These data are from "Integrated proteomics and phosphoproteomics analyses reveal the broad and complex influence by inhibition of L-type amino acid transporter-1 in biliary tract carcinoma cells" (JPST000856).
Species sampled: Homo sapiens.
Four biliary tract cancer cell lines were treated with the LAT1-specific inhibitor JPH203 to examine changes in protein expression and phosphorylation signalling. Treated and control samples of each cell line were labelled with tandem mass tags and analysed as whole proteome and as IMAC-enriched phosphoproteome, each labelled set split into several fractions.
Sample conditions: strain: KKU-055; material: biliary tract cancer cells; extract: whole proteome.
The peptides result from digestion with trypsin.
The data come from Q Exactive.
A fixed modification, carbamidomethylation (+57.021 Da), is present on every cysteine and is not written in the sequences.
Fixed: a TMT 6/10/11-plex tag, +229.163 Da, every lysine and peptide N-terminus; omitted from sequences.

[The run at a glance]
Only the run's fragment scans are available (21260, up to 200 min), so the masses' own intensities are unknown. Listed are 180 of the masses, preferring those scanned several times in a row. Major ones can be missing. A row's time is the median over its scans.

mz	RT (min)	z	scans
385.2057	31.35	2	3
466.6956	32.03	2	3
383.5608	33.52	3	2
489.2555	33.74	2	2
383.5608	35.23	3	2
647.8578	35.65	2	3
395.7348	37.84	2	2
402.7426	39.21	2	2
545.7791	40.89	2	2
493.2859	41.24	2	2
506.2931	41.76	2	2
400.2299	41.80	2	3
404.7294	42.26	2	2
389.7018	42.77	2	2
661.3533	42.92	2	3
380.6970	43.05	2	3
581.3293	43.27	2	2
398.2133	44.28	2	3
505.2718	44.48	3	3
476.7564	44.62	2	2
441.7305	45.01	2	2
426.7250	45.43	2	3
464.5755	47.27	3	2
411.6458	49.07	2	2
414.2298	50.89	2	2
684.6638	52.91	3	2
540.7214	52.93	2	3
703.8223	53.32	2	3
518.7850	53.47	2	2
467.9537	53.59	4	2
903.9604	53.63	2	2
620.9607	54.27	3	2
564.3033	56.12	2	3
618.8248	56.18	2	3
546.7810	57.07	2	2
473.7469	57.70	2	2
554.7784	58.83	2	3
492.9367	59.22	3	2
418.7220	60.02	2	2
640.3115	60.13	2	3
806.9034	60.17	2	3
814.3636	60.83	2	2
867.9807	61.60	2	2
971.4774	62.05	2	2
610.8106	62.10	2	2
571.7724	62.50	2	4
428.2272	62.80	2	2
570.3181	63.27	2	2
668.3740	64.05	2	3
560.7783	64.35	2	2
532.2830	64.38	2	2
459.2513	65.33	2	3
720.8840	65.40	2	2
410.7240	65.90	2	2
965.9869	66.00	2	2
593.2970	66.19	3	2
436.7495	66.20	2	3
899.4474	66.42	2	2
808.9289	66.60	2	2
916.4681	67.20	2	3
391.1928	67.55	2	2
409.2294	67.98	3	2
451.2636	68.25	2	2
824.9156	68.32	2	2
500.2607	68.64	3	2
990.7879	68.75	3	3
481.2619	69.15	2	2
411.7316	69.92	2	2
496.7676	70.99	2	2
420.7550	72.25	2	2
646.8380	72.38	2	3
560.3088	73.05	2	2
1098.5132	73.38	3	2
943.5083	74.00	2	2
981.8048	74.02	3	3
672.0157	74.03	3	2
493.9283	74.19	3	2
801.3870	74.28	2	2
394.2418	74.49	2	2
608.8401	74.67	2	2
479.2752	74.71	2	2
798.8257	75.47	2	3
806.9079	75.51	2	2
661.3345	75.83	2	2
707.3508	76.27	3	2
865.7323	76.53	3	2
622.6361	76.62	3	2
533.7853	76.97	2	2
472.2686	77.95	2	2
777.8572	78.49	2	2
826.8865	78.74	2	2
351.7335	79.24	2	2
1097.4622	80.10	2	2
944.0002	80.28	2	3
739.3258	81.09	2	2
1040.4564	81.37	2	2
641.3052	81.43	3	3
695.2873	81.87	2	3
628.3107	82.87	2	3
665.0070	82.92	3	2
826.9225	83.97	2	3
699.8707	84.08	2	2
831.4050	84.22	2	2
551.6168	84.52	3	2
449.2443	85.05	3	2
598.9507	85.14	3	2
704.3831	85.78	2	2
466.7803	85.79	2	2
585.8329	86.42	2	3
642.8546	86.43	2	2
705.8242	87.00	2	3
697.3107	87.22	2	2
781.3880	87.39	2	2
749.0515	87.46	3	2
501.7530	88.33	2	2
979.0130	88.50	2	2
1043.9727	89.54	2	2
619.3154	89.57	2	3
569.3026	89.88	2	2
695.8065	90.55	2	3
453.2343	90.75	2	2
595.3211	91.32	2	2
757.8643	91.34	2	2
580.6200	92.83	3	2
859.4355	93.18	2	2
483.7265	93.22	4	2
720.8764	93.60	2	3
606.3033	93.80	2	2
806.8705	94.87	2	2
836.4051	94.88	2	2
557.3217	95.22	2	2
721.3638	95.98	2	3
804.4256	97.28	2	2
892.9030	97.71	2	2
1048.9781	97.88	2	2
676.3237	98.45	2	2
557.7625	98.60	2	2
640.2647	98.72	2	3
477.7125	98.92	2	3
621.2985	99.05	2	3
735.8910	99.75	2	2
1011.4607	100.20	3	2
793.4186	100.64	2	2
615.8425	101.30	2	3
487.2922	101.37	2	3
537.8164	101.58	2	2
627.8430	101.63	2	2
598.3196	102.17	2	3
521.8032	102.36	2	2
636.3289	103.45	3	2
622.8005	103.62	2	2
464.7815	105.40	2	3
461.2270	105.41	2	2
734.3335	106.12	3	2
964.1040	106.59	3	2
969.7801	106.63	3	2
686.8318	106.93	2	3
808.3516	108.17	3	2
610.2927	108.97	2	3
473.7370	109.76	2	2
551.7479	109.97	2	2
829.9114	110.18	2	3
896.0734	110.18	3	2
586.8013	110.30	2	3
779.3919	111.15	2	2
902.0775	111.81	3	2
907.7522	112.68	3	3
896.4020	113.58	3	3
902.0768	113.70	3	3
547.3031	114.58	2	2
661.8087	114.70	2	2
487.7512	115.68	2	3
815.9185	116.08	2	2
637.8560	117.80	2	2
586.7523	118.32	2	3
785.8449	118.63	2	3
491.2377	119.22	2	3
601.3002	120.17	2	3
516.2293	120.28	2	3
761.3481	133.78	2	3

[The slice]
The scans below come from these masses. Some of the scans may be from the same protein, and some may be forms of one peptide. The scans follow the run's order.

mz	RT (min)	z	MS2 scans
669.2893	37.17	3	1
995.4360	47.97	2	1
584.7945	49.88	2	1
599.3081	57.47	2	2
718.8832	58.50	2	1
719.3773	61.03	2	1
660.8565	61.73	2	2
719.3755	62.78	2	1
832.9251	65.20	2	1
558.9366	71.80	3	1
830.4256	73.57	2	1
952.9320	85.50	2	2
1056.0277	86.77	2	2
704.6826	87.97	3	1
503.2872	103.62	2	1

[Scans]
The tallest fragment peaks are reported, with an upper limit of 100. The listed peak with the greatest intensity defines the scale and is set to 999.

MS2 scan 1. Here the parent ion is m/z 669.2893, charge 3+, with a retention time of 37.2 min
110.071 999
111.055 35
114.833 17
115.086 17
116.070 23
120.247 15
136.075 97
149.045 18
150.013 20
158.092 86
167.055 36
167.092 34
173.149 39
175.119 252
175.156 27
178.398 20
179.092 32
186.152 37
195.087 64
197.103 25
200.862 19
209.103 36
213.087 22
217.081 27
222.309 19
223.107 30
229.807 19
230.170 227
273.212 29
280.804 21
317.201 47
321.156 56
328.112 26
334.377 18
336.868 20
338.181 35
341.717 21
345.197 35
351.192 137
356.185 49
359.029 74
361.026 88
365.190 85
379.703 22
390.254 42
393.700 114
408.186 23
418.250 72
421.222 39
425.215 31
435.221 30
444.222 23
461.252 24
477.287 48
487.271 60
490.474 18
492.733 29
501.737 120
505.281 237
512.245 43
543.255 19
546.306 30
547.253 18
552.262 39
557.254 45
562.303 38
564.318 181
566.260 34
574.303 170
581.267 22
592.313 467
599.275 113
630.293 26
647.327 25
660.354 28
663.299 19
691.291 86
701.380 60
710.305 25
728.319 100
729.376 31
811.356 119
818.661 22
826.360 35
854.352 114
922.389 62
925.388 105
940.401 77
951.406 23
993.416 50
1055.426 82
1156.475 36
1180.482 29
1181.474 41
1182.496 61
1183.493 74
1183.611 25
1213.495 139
Fragment assignments: 175.12 y1+ +R, 338.18 y2+ +Y, 425.22 y3+ +S, 512.25 y4+ +S, 599.28 y5+ +S, 728.32 y6+ +E, 317.20 b1+ +S, 418.25 b2+ +T, 505.28 b3+ +S, 592.31 b4+ +S, 729.38 b5+ +H, 365.19 b5++, 393.70 b6++ +G, 444.22 b7++ +T, 501.74 b8++ +D, 566.26 b9++ +E, 158.09 y1-NH3+, 321.16 y2-NH3+, 408.19 y3-NH3+, 581.27 y5-H2O+, 710.31 y6-H2O+, 811.36 y7-CH4SO+, 940.40 y8-CH4SO+, 1055.43 y9-CH4SO+, 1156.48 y10-CH4SO+, 1213.50 y11-CH4SO+, 487.27 b3-H2O+, 574.30 b4-H2O+, 356.19 b5-H2O++, 435.22 b7-H2O++, 492.73 b8-H2O++, 557.25 b9-H2O++, 390.25 a2+, 477.29 a3+, 564.32 a4+, 701.38 a5+, 167.09 int HG-CO, 195.09 int HG, 217.08 int TD, 110.07 immonium H, 136.08 immonium Y, 230.17 whole tag
Proposed peptide: STSSHGTDEM[Oxidation]ESSSYR
Chance of being right: 99%
Probably mixed in: DCGEYAHTR (2+, m/z 669.31): 647.33 y5+, 691.29 b4+, 854.35 b5+, 925.39 b6+, 993.42 y8+

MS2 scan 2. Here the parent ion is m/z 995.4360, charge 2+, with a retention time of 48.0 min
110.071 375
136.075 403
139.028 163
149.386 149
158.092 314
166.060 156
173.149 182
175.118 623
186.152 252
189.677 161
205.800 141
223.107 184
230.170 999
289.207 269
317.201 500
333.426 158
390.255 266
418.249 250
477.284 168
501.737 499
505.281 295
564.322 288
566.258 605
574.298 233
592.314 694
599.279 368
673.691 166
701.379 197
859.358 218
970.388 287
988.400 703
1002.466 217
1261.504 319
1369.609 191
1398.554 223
Relative to scan 1, this peptide measures about 15.99 Da lighter. Shared peaks include that scan's b1+, b2+, b3+, b4+, b8++, b9++, y1+ and y5+.
Fragment assignments: 175.12 y1+ +R, 599.28 y5+, 859.36 y7+ +ME, 988.40 y8+ +E, 1261.50 y11+ +GTD, 1398.55 y12+ +H, 317.20 b1+ +S, 418.25 b2+ +T, 505.28 b3+ +S, 592.31 b4+ +S, 1002.47 b8+, 501.74 b8++, 566.26 b9++ +E, 158.09 y1-NH3+, 970.39 y8-H2O+, 574.30 b4-H2O+, 289.21 a1+, 390.26 a2+, 477.28 a3+, 564.32 a4+, 110.07 immonium H, 136.08 immonium Y, 230.17 whole tag
Proposed peptide: STSSHGTDEMESSSYR
Chance of being right: 99%

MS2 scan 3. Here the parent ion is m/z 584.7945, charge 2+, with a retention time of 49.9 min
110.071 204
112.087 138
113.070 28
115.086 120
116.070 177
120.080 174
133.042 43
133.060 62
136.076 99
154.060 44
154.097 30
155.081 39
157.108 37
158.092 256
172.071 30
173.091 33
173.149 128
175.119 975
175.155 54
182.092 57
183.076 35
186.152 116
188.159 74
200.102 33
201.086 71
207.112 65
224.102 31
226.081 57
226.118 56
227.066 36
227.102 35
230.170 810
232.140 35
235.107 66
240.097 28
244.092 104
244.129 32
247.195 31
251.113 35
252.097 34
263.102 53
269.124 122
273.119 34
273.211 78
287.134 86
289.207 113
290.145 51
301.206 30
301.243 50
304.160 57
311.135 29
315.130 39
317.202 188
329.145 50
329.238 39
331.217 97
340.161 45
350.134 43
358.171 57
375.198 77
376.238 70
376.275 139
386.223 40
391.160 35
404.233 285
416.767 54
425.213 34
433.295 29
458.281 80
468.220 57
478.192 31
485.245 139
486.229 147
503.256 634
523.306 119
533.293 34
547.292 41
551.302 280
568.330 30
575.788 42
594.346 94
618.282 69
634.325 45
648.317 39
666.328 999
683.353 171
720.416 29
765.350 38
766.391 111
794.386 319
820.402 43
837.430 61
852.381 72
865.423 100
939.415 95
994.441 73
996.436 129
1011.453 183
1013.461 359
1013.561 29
Fragment assignments: 175.12 y1+ +R, 304.16 y2+ +E, 375.20 y3+ +A, 503.26 y4+ +Q, 618.28 y5+ +D, 765.35 y6+ +F, 852.38 y7+ +S, 317.20 b1+ +S, 404.23 b2+ +S, 551.30 b3+ +F, 666.33 b4+ +D, 794.39 b5+ +Q, 865.42 b6+ +A, 157.11 y1-H2O+, 158.09 y1-NH3+, 287.13 y2-NH3+, 358.17 y3-NH3+, 485.25 y4-H2O+, 486.23 y4-NH3+, 386.22 b2-H2O+, 533.29 b3-H2O+, 648.32 b4-H2O+, 289.21 a1+, 376.24 a2+, 523.31 a3+, 766.39 a5+, 837.43 a6+, 575.79 prec-H2O++, 173.09 int AE-CO, 183.08 int AE-H2O, 200.10 int QA, 201.09 int AE, 207.11 int SF-CO, 235.11 int SF, 244.09 int DQ, 263.10 int FD, 311.14 int QAE-H2O, 315.13 int DQA, 329.15 int QAE, 350.13 int SFD, 391.16 int FDQ, 478.19 int SFDQ, 112.09 immonium R-NH3, 120.08 immonium F, 230.17 whole tag
Proposed peptide: SSFDQAER
Chance of being right: 99%

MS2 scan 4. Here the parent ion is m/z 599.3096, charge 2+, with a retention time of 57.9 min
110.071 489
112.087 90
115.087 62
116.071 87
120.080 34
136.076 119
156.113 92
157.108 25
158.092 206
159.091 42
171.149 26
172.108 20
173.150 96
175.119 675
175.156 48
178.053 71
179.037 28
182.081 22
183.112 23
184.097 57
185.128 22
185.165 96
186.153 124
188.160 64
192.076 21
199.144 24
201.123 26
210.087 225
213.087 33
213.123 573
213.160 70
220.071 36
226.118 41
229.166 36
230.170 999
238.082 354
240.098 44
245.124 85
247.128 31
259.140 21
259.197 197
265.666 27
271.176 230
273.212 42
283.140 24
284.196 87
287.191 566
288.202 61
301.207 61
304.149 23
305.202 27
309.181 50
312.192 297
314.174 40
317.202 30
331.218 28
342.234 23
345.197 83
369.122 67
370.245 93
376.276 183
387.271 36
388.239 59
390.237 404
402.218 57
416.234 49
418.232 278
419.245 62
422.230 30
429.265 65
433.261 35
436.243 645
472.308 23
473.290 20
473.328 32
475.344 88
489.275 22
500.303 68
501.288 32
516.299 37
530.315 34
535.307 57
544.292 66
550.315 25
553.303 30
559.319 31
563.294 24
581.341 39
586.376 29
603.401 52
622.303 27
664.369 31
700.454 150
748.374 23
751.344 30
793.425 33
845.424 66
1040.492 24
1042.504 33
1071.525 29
Fragment assignments: none
Proposed peptide: unidentified

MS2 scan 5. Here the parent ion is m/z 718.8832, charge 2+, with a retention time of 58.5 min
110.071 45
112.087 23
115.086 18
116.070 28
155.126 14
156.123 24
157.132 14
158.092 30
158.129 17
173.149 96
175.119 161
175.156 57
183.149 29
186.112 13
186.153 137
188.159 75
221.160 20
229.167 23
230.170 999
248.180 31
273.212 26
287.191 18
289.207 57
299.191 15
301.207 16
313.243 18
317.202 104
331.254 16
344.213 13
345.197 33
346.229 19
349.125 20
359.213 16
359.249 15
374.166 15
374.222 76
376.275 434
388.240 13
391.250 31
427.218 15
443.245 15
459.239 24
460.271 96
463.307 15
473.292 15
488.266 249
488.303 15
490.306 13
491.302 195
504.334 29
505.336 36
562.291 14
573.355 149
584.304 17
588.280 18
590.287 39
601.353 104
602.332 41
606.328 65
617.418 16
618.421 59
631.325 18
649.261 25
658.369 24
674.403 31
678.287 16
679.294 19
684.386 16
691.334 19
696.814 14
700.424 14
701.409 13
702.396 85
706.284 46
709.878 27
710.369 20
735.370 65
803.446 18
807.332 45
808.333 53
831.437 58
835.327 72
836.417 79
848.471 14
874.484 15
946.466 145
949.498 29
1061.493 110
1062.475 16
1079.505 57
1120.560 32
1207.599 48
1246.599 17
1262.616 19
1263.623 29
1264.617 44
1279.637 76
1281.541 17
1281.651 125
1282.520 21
Fragment assignments: 376.28 y1+ +K, 491.30 y2+ +D, 606.33 y3+ +D, 735.37 y4+ +E, 836.42 y5+ +T, 949.50 y6+ +L, 1120.56 y8+ +GN, 317.20 b1+ +S, 374.22 b2+ +G, 488.27 b3+ +N, 601.35 b4+ +L, 702.40 b5+ +T, 831.44 b6+ +E, 946.47 b7+ +D, 1061.49 b8+ +D, 359.25 y1-NH3+, 473.29 y2-H2O+, 684.39 b5-H2O+, 289.21 a1+, 346.23 a2+, 460.27 a3+, 573.36 a4+, 674.40 a5+, 803.45 a6+, 709.88 prec-H2O++, 710.37 prec-NH3++, 230.17 whole tag
Proposed peptide: SGNLTEDDK
Chance of being right: 99%

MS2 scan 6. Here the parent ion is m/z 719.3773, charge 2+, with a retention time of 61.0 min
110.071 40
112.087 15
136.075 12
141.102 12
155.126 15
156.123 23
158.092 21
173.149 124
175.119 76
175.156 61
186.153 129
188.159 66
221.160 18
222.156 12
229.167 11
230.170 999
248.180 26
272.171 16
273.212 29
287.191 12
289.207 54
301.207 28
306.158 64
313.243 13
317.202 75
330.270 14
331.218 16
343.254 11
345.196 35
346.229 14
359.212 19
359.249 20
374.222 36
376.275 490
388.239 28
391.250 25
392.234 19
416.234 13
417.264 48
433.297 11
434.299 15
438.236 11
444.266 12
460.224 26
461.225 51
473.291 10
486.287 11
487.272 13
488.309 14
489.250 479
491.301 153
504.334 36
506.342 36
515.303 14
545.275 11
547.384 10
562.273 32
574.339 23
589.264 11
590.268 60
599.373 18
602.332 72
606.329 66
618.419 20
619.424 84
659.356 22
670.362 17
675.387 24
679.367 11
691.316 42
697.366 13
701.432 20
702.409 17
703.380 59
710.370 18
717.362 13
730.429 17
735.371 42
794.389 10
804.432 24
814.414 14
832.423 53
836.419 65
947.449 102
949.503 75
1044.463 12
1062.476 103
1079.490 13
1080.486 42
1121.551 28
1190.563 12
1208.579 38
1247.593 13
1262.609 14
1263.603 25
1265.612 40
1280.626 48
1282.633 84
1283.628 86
Against scan 5, this peptide measures about 0.99 Da heavier. The peaks in common include that scan's b1+, b2+, y1+, y2+, y3+, y4+, y5+ and y6+. Shifted by that mass: that scan's b3+ to 489.25, b4+ to 602.33, b5+ to 703.38, b6+ to 832.42, b7+ to 947.45.
Fragment assignments: 376.28 y1+ +K, 491.30 y2+ +D, 606.33 y3+ +D, 735.37 y4+ +E, 836.42 y5+ +T, 949.50 y6+ +L, 1121.55 y8+ +GN[Deamidated], 317.20 b1+ +S, 374.22 b2+ +G, 489.25 b3+ +N[Deamidated], 602.33 b4+ +L, 703.38 b5+ +T, 832.42 b6+ +E, 947.45 b7+ +D, 1062.48 b8+ +D, 359.25 y1-NH3+, 473.29 y2-H2O+, 717.36 y4-H2O+, 814.41 b6-H2O+, 1044.46 b8-H2O+, 289.21 a1+, 346.23 a2+, 574.34 a4+, 675.39 a5+, 804.43 a6+, 710.37 prec-H2O++, 230.17 whole tag
Proposed peptide: SGN[Deamidated]LTEDDK
Chance of being right: 99%

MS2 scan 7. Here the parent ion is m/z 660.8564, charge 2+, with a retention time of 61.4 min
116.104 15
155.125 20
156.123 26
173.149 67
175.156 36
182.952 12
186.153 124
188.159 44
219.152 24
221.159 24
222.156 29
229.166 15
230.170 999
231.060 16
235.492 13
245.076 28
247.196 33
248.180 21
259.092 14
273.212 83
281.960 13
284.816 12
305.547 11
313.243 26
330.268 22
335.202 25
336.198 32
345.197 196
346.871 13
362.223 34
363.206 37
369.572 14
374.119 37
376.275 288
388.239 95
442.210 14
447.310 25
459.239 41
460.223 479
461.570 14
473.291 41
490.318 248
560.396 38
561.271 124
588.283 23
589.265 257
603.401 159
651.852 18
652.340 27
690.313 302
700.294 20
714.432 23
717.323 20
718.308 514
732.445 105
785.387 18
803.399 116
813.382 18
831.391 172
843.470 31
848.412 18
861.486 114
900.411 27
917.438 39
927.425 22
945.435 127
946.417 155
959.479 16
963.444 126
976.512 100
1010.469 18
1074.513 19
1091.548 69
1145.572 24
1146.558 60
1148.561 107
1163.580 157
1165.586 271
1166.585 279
Fragment assignments: 376.28 y1+ +K, 490.32 y2+ +N, 603.40 y3+ +I, 732.45 y4+ +E, 861.49 y5+ +E, 976.51 y6+ +D, 345.20 b1+ +D, 460.22 b2+ +D, 589.27 b3+ +E, 718.31 b4+ +E, 831.39 b5+ +I, 945.44 b6+ +N, 473.29 y2-NH3+, 714.43 y4-H2O+, 843.47 y5-H2O+, 959.48 y6-NH3+, 442.21 b2-H2O+, 700.29 b4-H2O+, 813.38 b5-H2O+, 927.43 b6-H2O+, 561.27 a3+, 690.31 a4+, 803.40 a5+, 917.44 a6+, 651.85 prec-H2O++, 652.34 prec-NH3++, 245.08 int DE, 259.09 int EE, 374.12 int DEE, 230.17 whole tag
Proposed peptide: DDEEINK
Chance of being right: 99%

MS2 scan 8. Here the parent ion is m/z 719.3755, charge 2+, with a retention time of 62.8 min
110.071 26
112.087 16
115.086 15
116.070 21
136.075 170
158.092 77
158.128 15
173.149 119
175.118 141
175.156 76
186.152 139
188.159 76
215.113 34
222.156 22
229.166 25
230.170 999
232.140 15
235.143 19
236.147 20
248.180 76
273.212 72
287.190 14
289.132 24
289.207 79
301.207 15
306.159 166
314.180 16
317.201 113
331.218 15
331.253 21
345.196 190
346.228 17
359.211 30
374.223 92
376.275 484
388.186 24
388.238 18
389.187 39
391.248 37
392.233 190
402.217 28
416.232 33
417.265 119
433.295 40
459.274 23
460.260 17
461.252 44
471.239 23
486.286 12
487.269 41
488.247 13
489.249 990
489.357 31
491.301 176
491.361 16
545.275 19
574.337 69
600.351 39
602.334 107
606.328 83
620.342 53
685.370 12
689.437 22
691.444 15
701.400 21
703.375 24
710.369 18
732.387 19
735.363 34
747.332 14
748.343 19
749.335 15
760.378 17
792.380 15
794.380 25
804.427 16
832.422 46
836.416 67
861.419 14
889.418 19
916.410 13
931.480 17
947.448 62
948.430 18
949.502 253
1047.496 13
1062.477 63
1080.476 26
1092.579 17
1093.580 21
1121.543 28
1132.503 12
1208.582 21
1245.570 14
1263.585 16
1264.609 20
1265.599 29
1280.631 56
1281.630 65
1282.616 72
The same precursor as scan 6, but 2 min later. Shared peaks include that scan's b8+, y1+, y2+, y3+, y4+, y5+, y6+ and y8+.
Fragment assignments: 376.28 y1+ +K, 491.30 y2+ +D, 606.33 y3+ +D, 735.36 y4+ +E, 836.42 y5+ +T, 949.50 y6+ +L, 1121.54 y8+ +GN[Deamidated], 317.20 b1+ +S, 374.22 b2+ +G, 489.25 b3+ +N[Deamidated], 602.33 b4+ +L, 703.38 b5+ +T, 832.42 b6+ +E, 947.45 b7+ +D, 1062.48 b8+ +D, 1047.50 y7-NH3+, 471.24 b3-H2O+, 685.37 b5-H2O+, 289.21 a1+, 346.23 a2+, 461.25 a3+, 574.34 a4+, 804.43 a6+, 710.37 prec-H2O++, 230.17 whole tag
Proposed peptide: SGN[Deamidated]LTEDDK
Chance of being right: 99%

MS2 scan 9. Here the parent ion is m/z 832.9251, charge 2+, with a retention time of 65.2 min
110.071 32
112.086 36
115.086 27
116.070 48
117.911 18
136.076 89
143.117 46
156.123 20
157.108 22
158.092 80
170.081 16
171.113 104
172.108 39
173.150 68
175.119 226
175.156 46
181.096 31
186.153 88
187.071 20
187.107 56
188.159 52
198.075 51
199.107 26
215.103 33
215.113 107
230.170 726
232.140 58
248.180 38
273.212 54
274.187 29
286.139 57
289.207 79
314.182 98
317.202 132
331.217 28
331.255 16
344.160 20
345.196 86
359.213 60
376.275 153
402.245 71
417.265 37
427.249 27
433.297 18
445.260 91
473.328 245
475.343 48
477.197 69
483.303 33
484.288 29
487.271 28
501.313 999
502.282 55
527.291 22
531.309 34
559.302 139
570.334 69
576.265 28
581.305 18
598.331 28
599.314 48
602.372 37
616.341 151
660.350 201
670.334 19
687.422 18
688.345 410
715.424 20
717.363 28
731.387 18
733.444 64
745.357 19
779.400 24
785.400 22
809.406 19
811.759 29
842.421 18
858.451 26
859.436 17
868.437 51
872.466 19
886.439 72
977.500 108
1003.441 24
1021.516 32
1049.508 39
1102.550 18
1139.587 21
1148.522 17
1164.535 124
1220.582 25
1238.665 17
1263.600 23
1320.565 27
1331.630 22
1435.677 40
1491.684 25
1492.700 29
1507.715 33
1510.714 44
Fragment assignments: 175.12 y1+ +R, 232.14 y2+ +G, 402.25 y4+ +AV, 501.31 y5+ +V, 616.34 y6+ +N[Deamidated], 779.40 y7+ +Y, 977.50 y9+ +PT, 1220.58 y12+ +GGE, 317.20 b1+ +S, 445.26 b2+ +Q, 502.28 b3+ +G, 559.30 b4+ +G, 688.35 b5+ +E, 785.40 b6+ +P, 886.44 b7+ +T, 1049.51 b8+ +Y, 1164.54 b9+ +N[Deamidated], 1263.60 b10+ +V, 157.11 y1-H2O+, 158.09 y1-NH3+, 215.11 y2-NH3+, 314.18 y3-NH3+, 484.29 y5-NH3+, 599.31 y6-NH3+, 1331.63 y13-NH3+, 427.25 b2-H2O+, 670.33 b5-H2O+, 868.44 b7-H2O+, 289.21 a1+, 417.27 a2+, 531.31 a4+, 660.35 a5+, 858.45 a7+, 1021.52 a8+, 143.12 int VA-CO, 171.11 int VA, 181.10 int PT-H2O, 187.07 int GE, 187.11 int N[Deamidated]V-CO, 199.11 int PT, 215.10 int N[Deamidated]V, 286.14 int N[Deamidated]VA, 477.20 int PTYN[Deamidated], 576.27 int PTYN[Deamidated]V, 112.09 immonium R-NH3, 136.08 immonium Y, 230.17 whole tag
Proposed peptide: SQGGEPTYN[Deamidated]VAVGR
Chance of being right: 99%

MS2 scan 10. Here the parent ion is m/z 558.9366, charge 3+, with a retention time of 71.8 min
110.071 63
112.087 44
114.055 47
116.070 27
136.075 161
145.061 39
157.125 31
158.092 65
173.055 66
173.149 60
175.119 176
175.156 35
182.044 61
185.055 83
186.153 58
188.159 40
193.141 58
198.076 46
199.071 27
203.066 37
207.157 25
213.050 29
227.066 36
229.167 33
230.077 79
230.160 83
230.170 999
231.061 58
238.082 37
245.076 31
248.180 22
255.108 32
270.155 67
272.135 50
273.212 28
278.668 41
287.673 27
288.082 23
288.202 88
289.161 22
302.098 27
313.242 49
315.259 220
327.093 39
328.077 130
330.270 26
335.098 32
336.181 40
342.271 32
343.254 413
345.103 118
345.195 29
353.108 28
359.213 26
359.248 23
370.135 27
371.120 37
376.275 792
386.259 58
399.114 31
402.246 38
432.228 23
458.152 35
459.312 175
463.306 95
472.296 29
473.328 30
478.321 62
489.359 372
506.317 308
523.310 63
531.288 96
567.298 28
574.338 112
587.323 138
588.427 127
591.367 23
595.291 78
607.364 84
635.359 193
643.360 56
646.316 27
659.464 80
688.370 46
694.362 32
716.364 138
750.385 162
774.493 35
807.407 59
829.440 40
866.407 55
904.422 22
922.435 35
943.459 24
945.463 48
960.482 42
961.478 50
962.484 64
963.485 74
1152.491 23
Fragment assignments: 376.28 y1+ +K, 523.31 y2+ +M[Oxidation], 343.25 b1+ +I, 506.32 b2+ +Y, 635.36 b3+ +E, 750.39 b4+ +D, 807.41 b5+ +G, 922.44 b6+ +D, 1152.49 b8+ +DD, 359.25 y1-NH3+, 459.31 y2-CH4SO+, 574.34 y3-CH4SO+, 904.42 b6-H2O+, 315.26 a1+, 478.32 a2+, 607.36 a3+, 288.08 int DGD, 302.10 int EDG, 136.08 immonium Y, 230.17 whole tag
Proposed peptide: IYEDGDDDM[Oxidation]K
Chance of being right: 99%

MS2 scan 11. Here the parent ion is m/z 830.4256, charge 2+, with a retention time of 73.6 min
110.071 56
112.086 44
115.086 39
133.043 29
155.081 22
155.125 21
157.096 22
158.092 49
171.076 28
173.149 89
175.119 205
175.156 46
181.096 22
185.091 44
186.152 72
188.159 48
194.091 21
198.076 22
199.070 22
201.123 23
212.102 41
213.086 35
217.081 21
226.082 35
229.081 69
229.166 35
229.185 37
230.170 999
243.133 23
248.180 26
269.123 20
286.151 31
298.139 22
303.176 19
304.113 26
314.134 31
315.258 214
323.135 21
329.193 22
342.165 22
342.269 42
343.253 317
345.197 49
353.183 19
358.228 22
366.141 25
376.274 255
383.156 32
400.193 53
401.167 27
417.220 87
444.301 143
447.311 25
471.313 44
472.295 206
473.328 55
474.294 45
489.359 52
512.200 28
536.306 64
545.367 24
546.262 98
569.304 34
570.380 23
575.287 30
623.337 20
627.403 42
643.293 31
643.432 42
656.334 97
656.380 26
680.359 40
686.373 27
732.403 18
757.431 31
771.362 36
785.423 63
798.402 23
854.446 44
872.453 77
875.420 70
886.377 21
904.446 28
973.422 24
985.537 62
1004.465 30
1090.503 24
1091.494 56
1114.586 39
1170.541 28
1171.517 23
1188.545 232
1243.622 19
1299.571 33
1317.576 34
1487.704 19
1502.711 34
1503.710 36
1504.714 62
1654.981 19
Fragment assignments: 175.12 y1+ +R, 303.18 y2+ +Q, 417.22 y3+ +N, 546.26 y4+ +E, 875.42 y7+ +SLE, 1004.47 y8+ +E, 1091.49 y9+ +S, 1188.55 y10+ +P, 1317.58 y11+ +E, 343.25 b1+ +L, 472.30 b2+ +E, 656.38 b4+ +PS, 785.42 b5+ +E, 872.45 b6+ +S, 985.54 b7+ +L, 1114.59 b8+ +E, 1243.62 b9+ +E, 158.09 y1-NH3+, 286.15 y2-NH3+, 400.19 y3-NH3+, 771.36 y6-NH3+, 1170.54 y10-H2O+, 1171.52 y10-NH3+, 1299.57 y11-H2O+, 854.45 b6-H2O+, 315.26 a1+, 444.30 a2+, 757.43 a5+, 304.11 int SES, 314.13 int EPS, 401.17 int PSES, 643.29 int PSESLE, 112.09 immonium R-NH3, 230.17 whole tag
Proposed peptide: LEPSESLEENQR
Chance of being right: 99%

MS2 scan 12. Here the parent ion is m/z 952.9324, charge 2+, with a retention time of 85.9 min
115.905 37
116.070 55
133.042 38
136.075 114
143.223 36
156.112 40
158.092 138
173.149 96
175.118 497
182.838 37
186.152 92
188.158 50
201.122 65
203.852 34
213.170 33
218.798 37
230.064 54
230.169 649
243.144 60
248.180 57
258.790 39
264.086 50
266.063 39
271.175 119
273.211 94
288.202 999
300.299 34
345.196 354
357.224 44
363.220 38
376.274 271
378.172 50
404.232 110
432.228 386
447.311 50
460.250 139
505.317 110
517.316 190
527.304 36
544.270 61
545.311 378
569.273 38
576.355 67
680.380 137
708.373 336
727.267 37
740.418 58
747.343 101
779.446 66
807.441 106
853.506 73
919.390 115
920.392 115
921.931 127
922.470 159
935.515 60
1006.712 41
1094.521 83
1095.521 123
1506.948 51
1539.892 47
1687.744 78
Fragment assignments: 175.12 y1+ +R, 288.20 y2+ +I, 345.20 b1+ +D, 432.23 b2+ +S, 545.31 b3+ +L, 708.37 b4+ +Y, 807.44 b5+ +V, 922.47 b6+ +D, 1094.52 b8+ +GD, 158.09 y1-NH3+, 271.18 y2-NH3+, 747.34 y6-CH4SO+, 919.39 y8-CH4SO+, 527.30 b3-H2O+, 404.23 a2+, 517.32 a3+, 680.38 a4+, 779.45 a5+, 201.12 int SL, 133.04 immonium C(cam), 136.08 immonium Y, 230.17 whole tag, 920.39 y8-CH4SO+ M+1
Proposed peptide: DSLYVDGDCTM[Oxidation]DIR
Chance of being right: 99%

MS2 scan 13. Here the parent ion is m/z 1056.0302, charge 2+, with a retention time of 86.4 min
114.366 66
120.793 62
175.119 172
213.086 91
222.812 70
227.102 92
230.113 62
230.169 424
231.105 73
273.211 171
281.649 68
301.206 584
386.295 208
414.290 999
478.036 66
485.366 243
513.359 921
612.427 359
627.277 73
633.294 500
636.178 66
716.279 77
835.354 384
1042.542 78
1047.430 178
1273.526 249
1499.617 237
Fragment assignments: 175.12 y1+ +R, 633.29 y5+, 835.35 y7+ +SD, 1047.43 y9+ +PD, 1273.53 y11+ +PE, 1499.62 y13+ +PE, 301.21 b1+ +A, 414.29 b2+ +L, 513.36 b3+ +V, 612.43 b4+ +V, 273.21 a1+, 386.30 a2+, 485.37 a3+, 213.09 int PD, 227.10 int PE, 230.17 whole tag
Proposed peptide: ALVVPEPEPDSDSNQER
Chance of being right: 99%

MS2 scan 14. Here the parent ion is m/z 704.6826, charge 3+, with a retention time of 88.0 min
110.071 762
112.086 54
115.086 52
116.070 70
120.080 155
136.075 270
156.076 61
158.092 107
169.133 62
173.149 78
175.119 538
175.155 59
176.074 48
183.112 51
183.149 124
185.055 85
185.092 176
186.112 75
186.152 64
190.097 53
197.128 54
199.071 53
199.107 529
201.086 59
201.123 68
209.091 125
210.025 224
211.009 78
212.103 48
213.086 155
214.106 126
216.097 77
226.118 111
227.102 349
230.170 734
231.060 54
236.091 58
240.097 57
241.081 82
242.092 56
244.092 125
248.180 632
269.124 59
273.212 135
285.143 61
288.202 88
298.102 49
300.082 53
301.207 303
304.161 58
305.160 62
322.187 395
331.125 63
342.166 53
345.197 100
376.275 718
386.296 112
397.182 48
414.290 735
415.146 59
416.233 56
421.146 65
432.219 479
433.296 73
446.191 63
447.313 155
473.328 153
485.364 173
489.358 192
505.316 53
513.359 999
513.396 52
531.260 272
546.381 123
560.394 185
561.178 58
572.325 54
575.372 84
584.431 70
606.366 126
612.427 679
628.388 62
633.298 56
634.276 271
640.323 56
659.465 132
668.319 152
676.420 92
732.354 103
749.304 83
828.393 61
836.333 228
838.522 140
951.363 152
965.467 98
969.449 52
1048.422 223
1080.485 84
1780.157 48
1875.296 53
Relative to scan 13, the neutral mass is about 0.98 Da heavier. Shared peaks include scan 13's b1+, b2+, b3+, b4+ and y1+. Moved by the same mass: scan 13's y5+ to 634.28, y7+ to 836.33, y9+ to 1048.42.
Fragment assignments: 175.12 y1+ +R, 304.16 y2+ +E, 432.22 y3+ +Q, 634.28 y5+ +SN[Deamidated], 749.30 y6+ +D, 836.33 y7+ +S, 951.36 y8+ +D, 1048.42 y9+ +P, 301.21 b1+ +A, 414.29 b2+ +L, 513.36 b3+ +V, 612.43 b4+ +V, 838.52 b6+ +PE, 158.09 y1-NH3+, 273.21 a1+, 386.30 a2+, 485.36 a3+, 584.43 a4+, 331.13 int SN[Deamidated]Q, 415.15 int PDSD, 112.09 immonium R-NH3, 230.17 whole tag
Proposed peptide: ALVVPEPEPDSDSN[Deamidated]QER
Chance of being right: 98%

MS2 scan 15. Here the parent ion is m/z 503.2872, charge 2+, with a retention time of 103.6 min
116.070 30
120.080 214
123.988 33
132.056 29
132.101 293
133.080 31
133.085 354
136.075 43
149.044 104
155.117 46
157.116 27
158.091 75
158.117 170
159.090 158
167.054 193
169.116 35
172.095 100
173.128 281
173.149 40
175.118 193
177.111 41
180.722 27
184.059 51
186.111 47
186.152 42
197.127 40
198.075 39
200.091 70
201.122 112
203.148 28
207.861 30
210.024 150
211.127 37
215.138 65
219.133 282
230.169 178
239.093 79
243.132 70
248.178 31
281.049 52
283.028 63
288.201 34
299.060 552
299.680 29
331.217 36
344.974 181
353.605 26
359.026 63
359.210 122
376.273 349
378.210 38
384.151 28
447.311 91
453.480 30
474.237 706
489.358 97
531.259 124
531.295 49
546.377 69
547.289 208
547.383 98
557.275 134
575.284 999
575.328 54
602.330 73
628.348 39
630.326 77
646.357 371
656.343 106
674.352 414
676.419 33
Fragment assignments: 132.10 y1+ +I, 219.13 y2+ +S, 359.21 b1+ +E, 474.24 b2+ +D, 575.28 b3+ +T, 674.35 b4+ +V, 201.12 y2-H2O+, 557.28 b3-H2O+, 656.34 b4-H2O+, 331.22 a1+, 547.29 a3+, 646.36 a4+, 230.17 whole tag
Proposed peptide: EDTVISI
Chance of being right: 90%

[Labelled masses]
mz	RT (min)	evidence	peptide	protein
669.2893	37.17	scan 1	STSSHGTDEM[Oxidation]ESSSYR	PHF6
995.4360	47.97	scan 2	STSSHGTDEMESSSYR	PHF6
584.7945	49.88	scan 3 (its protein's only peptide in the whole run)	SSFDQAER	EEF1D (rests on one peptide)
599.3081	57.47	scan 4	no label	-
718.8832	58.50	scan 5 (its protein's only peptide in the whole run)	SGNLTEDDK	PLS3 (rests on one peptide)
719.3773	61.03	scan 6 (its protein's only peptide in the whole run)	SGN[Deamidated]LTEDDK	PLS3 (rests on one peptide)
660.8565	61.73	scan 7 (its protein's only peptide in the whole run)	DDEEINK	ANKRD12 (rests on one peptide)
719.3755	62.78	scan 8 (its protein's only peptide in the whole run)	SGN[Deamidated]LTEDDK	PLS3 (rests on one peptide)
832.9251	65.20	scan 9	SQGGEPTYN[Deamidated]VAVGR	PFN2
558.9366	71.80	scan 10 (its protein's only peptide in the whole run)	IYEDGDDDM[Oxidation]K	CACYBP (rests on one peptide)
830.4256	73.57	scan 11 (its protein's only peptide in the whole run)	LEPSESLEENQR	NF1 (rests on one peptide)
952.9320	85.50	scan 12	DSLYVDGDCTM[Oxidation]DIR	PFN2
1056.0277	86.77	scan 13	ALVVPEPEPDSDSNQER	RNF20
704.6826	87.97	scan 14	ALVVPEPEPDSDSN[Deamidated]QER	RNF20
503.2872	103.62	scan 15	EDTVISI	CTNND1 (or a close relative)

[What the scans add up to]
- Scans 9 and 12: 2 peptides of Profilin-2 (PFN2, P35080). These scans cover residues 76-89 and 92-105 of its 140 residues.